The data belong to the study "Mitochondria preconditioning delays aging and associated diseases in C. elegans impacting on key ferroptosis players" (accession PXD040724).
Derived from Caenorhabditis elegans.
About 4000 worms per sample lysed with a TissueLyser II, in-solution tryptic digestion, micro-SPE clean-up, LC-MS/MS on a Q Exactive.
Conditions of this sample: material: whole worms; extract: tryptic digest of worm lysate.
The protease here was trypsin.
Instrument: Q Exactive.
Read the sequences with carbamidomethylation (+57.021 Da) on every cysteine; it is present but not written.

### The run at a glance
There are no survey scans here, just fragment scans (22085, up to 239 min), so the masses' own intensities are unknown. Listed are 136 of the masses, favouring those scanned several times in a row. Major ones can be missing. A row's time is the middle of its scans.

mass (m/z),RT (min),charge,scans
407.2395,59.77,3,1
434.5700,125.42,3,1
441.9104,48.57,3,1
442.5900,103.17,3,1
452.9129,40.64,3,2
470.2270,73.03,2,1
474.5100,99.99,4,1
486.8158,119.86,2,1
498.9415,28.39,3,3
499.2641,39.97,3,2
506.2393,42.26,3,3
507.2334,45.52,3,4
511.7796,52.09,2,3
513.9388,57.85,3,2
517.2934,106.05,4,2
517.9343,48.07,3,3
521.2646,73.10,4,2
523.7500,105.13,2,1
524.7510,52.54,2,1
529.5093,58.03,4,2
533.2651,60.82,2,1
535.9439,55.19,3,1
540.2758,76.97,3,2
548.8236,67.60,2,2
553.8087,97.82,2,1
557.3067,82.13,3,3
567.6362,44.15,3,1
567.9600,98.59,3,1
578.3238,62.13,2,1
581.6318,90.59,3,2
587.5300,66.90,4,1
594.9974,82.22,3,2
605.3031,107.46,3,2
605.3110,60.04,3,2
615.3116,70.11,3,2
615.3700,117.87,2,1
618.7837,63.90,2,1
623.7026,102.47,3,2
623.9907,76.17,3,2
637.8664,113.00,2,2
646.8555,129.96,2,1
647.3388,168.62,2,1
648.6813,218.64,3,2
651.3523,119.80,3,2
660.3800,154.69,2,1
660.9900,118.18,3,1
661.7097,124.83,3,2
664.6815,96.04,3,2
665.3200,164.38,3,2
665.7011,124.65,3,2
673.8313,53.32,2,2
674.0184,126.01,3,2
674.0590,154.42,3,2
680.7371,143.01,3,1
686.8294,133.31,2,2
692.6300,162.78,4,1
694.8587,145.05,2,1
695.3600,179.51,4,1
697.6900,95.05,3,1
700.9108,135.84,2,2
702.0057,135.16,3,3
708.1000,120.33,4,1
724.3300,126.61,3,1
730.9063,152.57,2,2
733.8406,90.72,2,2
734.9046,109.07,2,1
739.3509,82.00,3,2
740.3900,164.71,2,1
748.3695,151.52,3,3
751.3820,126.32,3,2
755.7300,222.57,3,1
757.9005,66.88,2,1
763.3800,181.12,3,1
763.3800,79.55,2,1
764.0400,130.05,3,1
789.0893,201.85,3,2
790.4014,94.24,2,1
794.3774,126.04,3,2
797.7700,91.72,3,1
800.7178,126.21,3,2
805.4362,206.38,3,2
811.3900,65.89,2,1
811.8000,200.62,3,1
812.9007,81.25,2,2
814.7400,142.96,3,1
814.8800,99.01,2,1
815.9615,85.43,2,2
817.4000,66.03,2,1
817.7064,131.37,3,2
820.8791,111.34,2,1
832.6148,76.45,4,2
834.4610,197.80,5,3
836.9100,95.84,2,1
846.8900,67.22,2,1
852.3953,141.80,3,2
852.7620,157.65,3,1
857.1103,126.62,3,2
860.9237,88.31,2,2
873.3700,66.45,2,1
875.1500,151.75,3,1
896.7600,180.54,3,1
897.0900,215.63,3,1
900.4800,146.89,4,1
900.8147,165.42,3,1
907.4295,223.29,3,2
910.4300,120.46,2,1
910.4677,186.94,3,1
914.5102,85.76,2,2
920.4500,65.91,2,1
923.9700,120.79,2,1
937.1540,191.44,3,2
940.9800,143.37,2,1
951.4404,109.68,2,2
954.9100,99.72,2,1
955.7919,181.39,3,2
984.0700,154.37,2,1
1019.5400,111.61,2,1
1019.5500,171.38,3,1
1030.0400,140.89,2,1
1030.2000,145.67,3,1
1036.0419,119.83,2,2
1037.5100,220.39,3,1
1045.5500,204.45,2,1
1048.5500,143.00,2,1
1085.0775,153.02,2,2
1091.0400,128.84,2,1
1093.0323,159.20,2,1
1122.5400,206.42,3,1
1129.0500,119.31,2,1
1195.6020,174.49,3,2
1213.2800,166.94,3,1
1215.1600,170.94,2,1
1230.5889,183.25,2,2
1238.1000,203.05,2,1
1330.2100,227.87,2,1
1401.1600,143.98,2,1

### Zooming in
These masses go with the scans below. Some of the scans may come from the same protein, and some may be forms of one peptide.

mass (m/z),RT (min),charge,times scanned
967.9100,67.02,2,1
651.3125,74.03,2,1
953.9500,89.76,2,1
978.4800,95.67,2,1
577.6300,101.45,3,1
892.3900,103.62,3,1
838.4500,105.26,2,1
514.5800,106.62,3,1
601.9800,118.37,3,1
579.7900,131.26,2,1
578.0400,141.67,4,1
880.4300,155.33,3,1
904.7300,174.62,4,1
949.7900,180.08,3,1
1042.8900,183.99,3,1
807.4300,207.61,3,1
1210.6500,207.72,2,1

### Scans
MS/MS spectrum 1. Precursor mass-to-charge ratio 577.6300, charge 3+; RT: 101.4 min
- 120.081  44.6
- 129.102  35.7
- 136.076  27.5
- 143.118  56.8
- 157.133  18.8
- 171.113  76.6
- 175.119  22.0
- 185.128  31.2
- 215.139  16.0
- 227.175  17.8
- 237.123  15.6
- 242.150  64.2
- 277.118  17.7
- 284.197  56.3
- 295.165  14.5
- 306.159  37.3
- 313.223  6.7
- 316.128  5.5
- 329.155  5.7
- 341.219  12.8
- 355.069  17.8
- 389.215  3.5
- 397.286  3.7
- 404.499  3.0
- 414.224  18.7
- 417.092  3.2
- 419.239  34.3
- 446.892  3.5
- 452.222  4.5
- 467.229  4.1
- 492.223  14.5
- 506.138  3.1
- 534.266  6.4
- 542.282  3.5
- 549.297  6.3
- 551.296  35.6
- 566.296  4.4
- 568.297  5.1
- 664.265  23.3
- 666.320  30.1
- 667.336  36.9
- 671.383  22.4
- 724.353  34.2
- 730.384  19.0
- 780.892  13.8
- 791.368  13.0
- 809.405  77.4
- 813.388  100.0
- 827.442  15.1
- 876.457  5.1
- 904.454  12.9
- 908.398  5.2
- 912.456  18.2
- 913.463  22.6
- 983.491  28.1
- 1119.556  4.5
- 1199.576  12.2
Peak assignments:
Imm-F: 120.081
Imm-Y: 136.076
a2: 143.118
b2: 171.113
y1: 175.119
b3: 284.197
int. DGR: 329.155
y7++: 414.224
y3: 419.239
int. DGRY: 492.223
y4: 534.266
y12++: 724.353
y6: 730.384
y13++: 780.892
y14++: 809.405
y7: 827.442
a8: 876.457
b8: 904.454
b9-H2O: 983.491
y9: 1119.556
Putative peptide: IGIDGRYEPPVDFPR (prob. 0.90)
Looks chimeric with: GIAVFDVNYR, charge 2, m/z 577.30; its peaks: b3 242.150, b4 341.219, y3 452.222, y4 551.296, y5 666.320, y6 813.388, y7 912.456

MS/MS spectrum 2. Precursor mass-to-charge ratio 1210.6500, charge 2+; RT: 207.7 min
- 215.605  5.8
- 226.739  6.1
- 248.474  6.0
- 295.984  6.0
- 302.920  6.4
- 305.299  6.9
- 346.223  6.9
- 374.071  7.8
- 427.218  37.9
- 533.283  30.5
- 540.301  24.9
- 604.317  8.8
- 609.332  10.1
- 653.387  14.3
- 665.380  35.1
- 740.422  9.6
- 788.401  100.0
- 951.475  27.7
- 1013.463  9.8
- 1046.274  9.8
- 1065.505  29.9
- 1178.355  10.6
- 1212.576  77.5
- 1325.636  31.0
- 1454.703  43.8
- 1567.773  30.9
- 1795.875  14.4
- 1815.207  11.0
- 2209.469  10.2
Peak assignments:
int. PTLD: 427.218
y4: 533.283
int. PTLDI: 540.301
y5: 604.317
int. PTLDII: 653.387
b7: 740.422
y7: 788.401
y8: 951.475
y9: 1065.505
y10: 1212.576
y12: 1454.703
y13: 1567.773
y15: 1795.875
Putative peptide: ISLPTLDIIEIFNYPSAPNFR (prob. 0.99)

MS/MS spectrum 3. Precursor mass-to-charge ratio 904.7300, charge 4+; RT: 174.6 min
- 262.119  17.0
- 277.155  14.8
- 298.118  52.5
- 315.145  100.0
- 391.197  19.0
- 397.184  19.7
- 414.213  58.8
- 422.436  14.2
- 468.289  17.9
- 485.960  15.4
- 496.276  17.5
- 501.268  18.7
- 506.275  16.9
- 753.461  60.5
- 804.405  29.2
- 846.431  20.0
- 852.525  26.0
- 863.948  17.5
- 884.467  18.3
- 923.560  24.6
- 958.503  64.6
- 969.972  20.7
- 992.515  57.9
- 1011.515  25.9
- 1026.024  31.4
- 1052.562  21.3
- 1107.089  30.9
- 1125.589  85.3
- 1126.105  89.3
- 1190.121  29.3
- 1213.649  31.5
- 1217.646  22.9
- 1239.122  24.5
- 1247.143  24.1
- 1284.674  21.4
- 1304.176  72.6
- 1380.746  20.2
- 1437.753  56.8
Peak assignments:
b2-NH3: 298.118
b2: 315.145
b3-NH3: 397.184
b3: 414.213
y4: 468.289
int. PGILD: 496.276
y7: 753.461
y8: 852.525
y9: 923.560
y26+++: 958.503
b9-H2O: 992.515
y18-H2O++: 1011.515
y20++: 1125.589
y22++: 1247.143
Putative peptide: WQVIDTPGILDQPLEDRNTIEMQAVTALAHLK (prob. 0.90)

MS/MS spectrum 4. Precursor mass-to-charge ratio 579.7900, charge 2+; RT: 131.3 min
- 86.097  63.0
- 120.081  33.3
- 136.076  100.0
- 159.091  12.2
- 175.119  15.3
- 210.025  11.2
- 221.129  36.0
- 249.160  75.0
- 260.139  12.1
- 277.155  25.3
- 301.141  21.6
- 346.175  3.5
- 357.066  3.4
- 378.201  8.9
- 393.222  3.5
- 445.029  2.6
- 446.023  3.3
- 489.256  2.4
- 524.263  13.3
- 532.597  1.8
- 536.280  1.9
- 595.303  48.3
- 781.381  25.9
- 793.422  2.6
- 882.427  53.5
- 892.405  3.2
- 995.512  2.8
Peak assignments:
Imm-L/I: 86.097
Imm-F: 120.081
Imm-Y: 136.076
Imm-W: 159.091
y1: 175.119
a2: 249.160
b2: 277.155
b3: 378.201
y3: 393.222
y8-H2O++: 489.256
y4: 524.263
y5: 595.303
y6: 781.381
y7: 882.427
y8: 995.512
Putative peptide: YLTWAMFAR (prob. 0.99)

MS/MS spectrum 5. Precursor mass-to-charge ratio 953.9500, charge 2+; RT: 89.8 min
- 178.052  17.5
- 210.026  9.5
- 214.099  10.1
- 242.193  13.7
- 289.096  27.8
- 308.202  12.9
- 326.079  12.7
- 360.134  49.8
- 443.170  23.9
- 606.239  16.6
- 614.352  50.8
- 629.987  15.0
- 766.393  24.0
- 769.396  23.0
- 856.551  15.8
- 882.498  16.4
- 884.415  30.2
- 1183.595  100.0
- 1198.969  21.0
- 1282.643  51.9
Peak assignments: none made
Putative peptide: no peptide assigned

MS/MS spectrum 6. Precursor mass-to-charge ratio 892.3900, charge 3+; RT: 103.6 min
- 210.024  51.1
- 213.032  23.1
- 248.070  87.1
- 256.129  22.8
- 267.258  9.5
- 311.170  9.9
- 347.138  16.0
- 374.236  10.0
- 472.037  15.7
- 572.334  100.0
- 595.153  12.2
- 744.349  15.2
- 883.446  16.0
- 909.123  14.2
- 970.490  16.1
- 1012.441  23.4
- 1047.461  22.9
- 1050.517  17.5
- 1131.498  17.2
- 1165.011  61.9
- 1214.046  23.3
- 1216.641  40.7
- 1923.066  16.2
Peak assignments:
b2: 248.070
b3: 347.138
y5: 572.334
y9: 970.490
y18++: 1047.461
y21++: 1214.046
Putative peptide: SCVSFANCFETLQCGPEDPAEKK isolated at M+1 (prob. 0.40) or SCVSFAN[Deamidated]CFETLQCGPEDPAEKK (prob. 0.15) or another sequence or form (prob. 0.45)

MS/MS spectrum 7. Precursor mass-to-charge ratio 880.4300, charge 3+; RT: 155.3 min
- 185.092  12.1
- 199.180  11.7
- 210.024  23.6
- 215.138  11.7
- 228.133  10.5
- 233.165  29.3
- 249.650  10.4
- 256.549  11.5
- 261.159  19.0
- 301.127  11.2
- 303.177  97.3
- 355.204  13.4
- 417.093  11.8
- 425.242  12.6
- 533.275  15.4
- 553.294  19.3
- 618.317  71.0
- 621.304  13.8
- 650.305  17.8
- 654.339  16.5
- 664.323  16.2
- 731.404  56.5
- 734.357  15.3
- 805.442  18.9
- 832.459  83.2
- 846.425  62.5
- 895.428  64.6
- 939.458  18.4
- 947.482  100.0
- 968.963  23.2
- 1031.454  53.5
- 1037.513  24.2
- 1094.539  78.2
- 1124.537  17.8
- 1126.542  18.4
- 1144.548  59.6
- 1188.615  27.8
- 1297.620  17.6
Peak assignments:
a2: 233.165
b2: 261.159
int. NW: 301.127
y2: 303.177
y5: 618.317
y6: 731.404
y7: 846.425
b7: 939.458
y8: 947.482
y9: 1094.539
Putative peptide: LFNWSYKDFGTNAFTDISLDQR isolated at M+1 (prob. 0.80) or LFN[Deamidated]WSYKDFGTNAFTDISLDQR (prob. 0.05) or another sequence or form (prob. 0.15)

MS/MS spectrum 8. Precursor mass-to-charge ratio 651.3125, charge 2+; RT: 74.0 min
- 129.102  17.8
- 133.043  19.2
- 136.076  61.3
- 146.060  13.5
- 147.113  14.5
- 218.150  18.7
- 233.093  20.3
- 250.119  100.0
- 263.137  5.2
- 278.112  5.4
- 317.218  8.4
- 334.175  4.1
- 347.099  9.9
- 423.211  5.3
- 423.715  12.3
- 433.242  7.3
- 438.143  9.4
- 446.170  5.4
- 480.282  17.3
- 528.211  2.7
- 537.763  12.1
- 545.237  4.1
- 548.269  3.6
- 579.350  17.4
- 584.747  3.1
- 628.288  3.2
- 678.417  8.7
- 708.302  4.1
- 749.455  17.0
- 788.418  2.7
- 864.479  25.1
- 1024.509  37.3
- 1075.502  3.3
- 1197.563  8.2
Peak assignments:
y1-H2O: 129.102
Imm-C(cam): 133.043
Imm-Y: 136.076
y1: 147.113
y2: 218.150
a2: 250.119
int. VY: 263.137
b2: 278.112
y3: 317.218
int. YVA: 334.175
int. CDA: 347.099
int. AVVY: 433.242
b3: 438.143
int. CDAV: 446.170
y4: 480.282
y5: 579.350
y6: 678.417
y7: 749.455
y8: 864.479
y9: 1024.509
Putative peptide: NYCDAVVYVAK (prob. 0.99)

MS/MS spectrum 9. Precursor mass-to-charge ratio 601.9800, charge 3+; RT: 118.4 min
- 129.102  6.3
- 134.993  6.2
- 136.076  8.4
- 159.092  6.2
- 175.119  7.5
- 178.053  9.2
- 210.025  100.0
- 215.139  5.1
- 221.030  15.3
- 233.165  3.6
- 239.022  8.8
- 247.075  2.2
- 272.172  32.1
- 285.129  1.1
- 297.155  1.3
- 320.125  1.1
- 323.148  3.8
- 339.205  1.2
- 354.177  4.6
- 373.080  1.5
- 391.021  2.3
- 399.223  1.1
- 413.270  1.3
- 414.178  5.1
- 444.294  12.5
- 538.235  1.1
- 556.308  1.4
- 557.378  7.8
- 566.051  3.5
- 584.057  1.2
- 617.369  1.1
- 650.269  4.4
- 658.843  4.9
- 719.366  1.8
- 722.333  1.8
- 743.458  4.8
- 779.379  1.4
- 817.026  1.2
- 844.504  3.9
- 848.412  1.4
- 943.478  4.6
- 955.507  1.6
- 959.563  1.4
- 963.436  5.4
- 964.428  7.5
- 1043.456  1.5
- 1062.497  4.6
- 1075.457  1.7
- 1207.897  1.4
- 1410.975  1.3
Peak assignments:
Imm-Y: 136.076
Imm-W: 159.092
y1: 175.119
b3: 414.178
y4: 444.294
y5: 557.378
b6-H2O: 722.333
y6: 743.458
y7: 844.504
b9-H2O: 1043.456
Putative peptide: EHFPQTGYTWIGLVR (prob. 0.90)

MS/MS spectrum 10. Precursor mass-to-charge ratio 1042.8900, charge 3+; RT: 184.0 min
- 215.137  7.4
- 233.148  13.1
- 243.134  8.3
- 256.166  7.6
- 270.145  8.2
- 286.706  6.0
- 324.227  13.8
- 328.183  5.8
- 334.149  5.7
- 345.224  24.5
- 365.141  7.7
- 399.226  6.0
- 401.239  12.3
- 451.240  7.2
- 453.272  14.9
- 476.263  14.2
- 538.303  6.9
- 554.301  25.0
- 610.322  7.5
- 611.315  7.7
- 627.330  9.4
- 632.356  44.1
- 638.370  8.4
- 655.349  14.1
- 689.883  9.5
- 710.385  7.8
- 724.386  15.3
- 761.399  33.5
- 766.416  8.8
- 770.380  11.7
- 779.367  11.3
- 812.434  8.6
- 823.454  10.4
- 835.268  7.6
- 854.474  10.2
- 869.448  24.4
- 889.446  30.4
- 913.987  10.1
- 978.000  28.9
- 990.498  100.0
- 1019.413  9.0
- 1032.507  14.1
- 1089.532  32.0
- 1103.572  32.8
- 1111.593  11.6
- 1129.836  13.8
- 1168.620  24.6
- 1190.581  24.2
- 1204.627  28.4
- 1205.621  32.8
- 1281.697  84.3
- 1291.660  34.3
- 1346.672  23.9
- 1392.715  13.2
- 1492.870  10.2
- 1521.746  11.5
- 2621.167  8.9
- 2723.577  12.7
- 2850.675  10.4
Peak assignments:
int. TL: 215.137
int. LE: 243.134
b3: 256.166
int. IPI: 324.227
y3: 345.224
int. PIIE: 453.272
y4: 476.263
y6: 632.356
b13++: 689.883
y7: 761.399
b8: 854.474
y8: 889.446
y17-H2O++: 913.987
y9: 990.498
y10: 1103.572
b10: 1111.593
b11: 1168.620
y11: 1204.627
y11 13C: 1205.621
b12: 1281.697
y12: 1291.660
y13: 1392.715
y14: 1521.746
Putative peptide: AALLDQLEKEGIPIIETSTLTQEGVMGLR isolated at M+1 (prob. 0.99)

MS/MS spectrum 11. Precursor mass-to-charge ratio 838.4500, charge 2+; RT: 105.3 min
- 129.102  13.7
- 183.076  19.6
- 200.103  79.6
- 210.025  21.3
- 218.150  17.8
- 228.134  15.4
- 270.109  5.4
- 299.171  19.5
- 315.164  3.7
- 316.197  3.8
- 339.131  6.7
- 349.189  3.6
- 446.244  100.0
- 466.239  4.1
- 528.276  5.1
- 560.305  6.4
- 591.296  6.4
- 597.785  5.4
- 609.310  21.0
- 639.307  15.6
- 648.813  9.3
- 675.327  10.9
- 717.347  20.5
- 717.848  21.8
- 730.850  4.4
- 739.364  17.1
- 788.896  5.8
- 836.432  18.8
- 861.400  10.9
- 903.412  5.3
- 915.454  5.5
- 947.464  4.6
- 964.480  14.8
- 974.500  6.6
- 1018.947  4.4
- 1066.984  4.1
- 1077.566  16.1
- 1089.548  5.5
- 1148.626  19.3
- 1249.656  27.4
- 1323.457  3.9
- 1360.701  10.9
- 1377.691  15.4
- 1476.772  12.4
Peak assignments:
y1-H2O: 129.102
b2-NH3: 183.076
b2: 200.103
y2: 218.150
int. QV: 228.134
b3: 299.171
y3: 349.189
y4: 446.244
b5: 528.276
y5: 609.310
y7: 836.432
y8-NH3: 947.464
y8: 964.480
y9: 1077.566
y10: 1148.626
y11: 1249.656
y12-NH3: 1360.701
y13: 1476.772
Putative peptide: AQVQTAIQNLYPMAK (prob. 0.99)

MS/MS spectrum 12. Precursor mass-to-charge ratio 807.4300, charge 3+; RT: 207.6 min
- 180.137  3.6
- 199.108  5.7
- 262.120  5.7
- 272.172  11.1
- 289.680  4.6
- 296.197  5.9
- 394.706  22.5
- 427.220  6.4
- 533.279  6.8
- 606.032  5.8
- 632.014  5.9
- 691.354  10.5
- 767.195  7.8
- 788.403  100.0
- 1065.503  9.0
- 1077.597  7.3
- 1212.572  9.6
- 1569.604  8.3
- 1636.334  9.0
Same neutral mass as scan 2, in a different charge state and at about the same time. The peaks in common include scan 2's y4, y7, y9 and y10.
Peak assignments:
int. PT: 199.108
int. FN: 262.120
b3-H2O: 296.197
y7++: 394.706
int. PTLD: 427.220
y4: 533.279
y6: 691.354
y7: 788.403
y9: 1065.503
y10: 1212.572
Putative peptide: ISLPTLDIIEIFNYPSAPNFR (prob. 0.90)

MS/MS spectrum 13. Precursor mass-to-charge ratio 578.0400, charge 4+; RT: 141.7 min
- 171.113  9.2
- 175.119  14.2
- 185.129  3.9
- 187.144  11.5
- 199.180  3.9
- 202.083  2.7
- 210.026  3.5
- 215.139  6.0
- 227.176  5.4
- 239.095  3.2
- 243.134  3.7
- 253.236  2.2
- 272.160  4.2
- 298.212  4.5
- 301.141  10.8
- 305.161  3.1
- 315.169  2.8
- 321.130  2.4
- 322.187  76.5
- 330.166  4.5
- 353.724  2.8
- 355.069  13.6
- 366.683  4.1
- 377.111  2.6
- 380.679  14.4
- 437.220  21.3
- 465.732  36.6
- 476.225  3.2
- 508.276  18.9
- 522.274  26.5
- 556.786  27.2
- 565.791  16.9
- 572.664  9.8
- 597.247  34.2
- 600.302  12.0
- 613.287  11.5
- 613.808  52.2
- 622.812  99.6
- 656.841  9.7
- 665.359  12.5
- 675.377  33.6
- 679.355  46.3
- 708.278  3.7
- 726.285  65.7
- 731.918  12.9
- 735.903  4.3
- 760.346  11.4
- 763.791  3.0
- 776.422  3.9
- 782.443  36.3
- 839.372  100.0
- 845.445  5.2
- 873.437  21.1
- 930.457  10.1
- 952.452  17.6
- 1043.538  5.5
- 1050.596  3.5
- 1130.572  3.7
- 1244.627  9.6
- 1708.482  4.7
Peak assignments:
int. IG: 171.113
y1: 175.119
int. IL-CO: 199.180
int. SN: 202.083
int. LE-CO: 215.139
int. IL: 227.176
int. LE: 243.134
y2-NH3: 305.161
int. ISN: 315.169
y2: 322.187
b6++: 380.679
b8++: 465.732
b4: 476.225
b9++: 522.274
b10-H2O++: 556.786
b10++: 565.791
y4: 597.247
b5: 613.287
b11-H2O++: 613.808
b11++: 622.812
b12++: 679.355
y5-H2O: 708.278
y5: 726.285
b13++: 735.903
b6: 760.346
y6: 839.372
a7: 845.445
b7: 873.437
b8: 930.457
y7: 952.452
b9: 1043.538
b10: 1130.572
b11: 1244.627
Putative peptide: GFRDHFIGISNILLECDFR (prob. 0.99)

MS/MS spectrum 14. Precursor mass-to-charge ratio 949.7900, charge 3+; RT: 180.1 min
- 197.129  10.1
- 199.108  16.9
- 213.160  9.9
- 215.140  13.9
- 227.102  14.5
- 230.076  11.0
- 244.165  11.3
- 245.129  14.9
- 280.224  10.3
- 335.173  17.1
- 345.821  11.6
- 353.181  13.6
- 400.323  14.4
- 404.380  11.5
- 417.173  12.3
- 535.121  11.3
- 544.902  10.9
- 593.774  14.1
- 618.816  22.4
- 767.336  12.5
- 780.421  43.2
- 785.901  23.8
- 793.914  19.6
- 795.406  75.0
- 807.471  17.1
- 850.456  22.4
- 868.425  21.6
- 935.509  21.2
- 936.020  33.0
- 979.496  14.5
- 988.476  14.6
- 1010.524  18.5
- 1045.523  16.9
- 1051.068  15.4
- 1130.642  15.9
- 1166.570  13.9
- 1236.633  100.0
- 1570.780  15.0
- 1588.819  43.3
Peak assignments:
b2-H2O: 197.129
b2: 215.140
a3: 244.165
int. PGPT: 353.181
y10++: 618.816
y6: 780.421
y14-H2O++: 785.901
y15++: 868.425
y8: 1010.524
y10: 1236.633
y14-H2O: 1570.780
y14: 1588.819
Putative peptide: TIGGNLDMYFFPGPTPEMVTQQYLK (prob. 0.90)

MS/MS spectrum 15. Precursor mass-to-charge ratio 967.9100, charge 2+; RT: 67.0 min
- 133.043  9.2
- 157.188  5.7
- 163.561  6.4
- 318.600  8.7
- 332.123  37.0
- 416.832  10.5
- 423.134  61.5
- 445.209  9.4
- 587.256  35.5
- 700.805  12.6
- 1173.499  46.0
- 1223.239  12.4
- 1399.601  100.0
Peak assignments:
Imm-C(cam): 133.043
b3: 423.134
y11++: 587.256
y11: 1173.499
y13: 1399.601
Putative peptide: FDCLPEPNGNQGACEAR (prob. 0.60) or another sequence or form (prob. 0.40)

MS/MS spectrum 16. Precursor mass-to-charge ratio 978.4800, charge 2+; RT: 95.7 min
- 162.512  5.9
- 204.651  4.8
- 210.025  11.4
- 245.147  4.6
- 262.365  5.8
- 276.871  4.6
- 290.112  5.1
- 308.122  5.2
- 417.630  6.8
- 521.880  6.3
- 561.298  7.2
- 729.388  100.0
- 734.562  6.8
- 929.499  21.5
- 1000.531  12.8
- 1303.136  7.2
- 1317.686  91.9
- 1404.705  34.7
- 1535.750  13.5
Peak assignments:
b3-H2O: 290.112
b3: 308.122
y5: 561.298
y7: 729.388
y9: 929.499
y10: 1000.531
y13: 1317.686
y14: 1404.705
y15: 1535.750
Putative peptide: YGSIMSPGYATVPAPTTSR (prob. 0.90)

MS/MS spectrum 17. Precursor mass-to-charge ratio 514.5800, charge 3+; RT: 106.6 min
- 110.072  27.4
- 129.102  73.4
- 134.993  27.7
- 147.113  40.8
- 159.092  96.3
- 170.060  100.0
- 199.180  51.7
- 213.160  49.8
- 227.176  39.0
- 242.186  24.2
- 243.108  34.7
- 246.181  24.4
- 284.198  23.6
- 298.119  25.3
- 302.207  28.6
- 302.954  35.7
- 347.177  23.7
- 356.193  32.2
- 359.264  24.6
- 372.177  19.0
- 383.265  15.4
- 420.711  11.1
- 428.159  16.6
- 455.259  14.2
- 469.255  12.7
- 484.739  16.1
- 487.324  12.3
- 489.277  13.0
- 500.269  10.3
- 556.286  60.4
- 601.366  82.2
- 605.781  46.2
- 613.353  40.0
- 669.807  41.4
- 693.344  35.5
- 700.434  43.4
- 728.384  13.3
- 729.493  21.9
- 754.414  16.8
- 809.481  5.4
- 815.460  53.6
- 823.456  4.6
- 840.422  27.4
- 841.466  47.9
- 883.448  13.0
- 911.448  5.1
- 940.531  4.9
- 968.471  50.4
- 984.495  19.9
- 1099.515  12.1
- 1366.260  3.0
Peak assignments:
Imm-H: 110.072
Imm-W: 159.092
b2-NH3: 298.119
y5++: 347.177
y6++: 420.711
y3: 469.255
y8++: 484.739
y4: 556.286
y10-NH3++: 605.781
y11-NH3++: 669.807
y5: 693.344
y6: 840.422
y7: 911.448
y8: 968.471
y9: 1099.515
Putative peptide: WQQMGAFHSFFR (prob. 0.90)
Looks chimeric with: LKIEELDVNQLVK, charge 3, m/z 514.30; its peaks: y1 147.113, b2 242.186, y2 246.181, y3 359.264, y4 487.324, y5 601.366, b5 613.353, y6 700.434, y7 815.460, b7 841.466, b8 940.531

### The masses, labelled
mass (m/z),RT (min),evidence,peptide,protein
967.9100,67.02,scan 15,FDCLPEPNGNQGACEAR (uncertain),"aagr-2, if the peptide is right"
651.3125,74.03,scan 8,NYCDAVVYVAK,F10G2.1
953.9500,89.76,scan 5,unknown,-
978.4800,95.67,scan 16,YGSIMSPGYATVPAPTTSR,aagr-2
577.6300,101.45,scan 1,IGIDGRYEPPVDFPR,aagr-2
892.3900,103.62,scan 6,SCVSFANCFETLQCGPEDPAEKK isolated at M+1 (only a guess),"F10G2.1, if the peptide is right"
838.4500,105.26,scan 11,AQVQTAIQNLYPMAK,aagr-2
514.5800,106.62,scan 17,WQQMGAFHSFFR,aagr-2
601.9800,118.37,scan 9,EHFPQTGYTWIGLVR,clec-266
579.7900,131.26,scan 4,YLTWAMFAR,aagr-2
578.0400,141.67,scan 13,GFRDHFIGISNILLECDFR,F10G2.1
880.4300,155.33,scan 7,LFNWSYKDFGTNAFTDISLDQR isolated at M+1 (uncertain),clec-266
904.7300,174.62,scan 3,WQVIDTPGILDQPLEDRNTIEMQAVTALAHLK,nog-1
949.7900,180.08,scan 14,TIGGNLDMYFFPGPTPEMVTQQYLK,aagr-2
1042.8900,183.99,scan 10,AALLDQLEKEGIPIIETSTLTQEGVMGLR isolated at M+1,nog-1
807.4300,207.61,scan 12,ISLPTLDIIEIFNYPSAPNFR,aagr-2
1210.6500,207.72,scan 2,ISLPTLDIIEIFNYPSAPNFR,aagr-2

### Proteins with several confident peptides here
- Scans 1, 2, 4, 11, 12, 14, 16 and 17: 7 peptides of P-type domain-containing protein (aagr-2, Q21750). These scans cover residues 106-120, 197-205, 260-284, 397-411, 632-643, 750-768 and 856-876 of its 955 residues. Scan 15 may belong here too.
- Scans 3 and 10: 2 peptides of Nucleolar GTP-binding protein 1 (nog-1, O44411). These scans cover residues 218-249 and 305-333 of its 681 residues.
- Scans 7 and 9: 2 peptides of C-type lectin domain-containing protein (clec-266, H2KZ07). These scans cover residues 62-83 and 143-157 of its 248 residues.
- Scans 8 and 13: 2 peptides of UPF0376 protein F10G2.1 (F10G2.1, Q22957). These scans cover residues 101-111 and 180-198 of its 201 residues. Scan 6 may belong here too.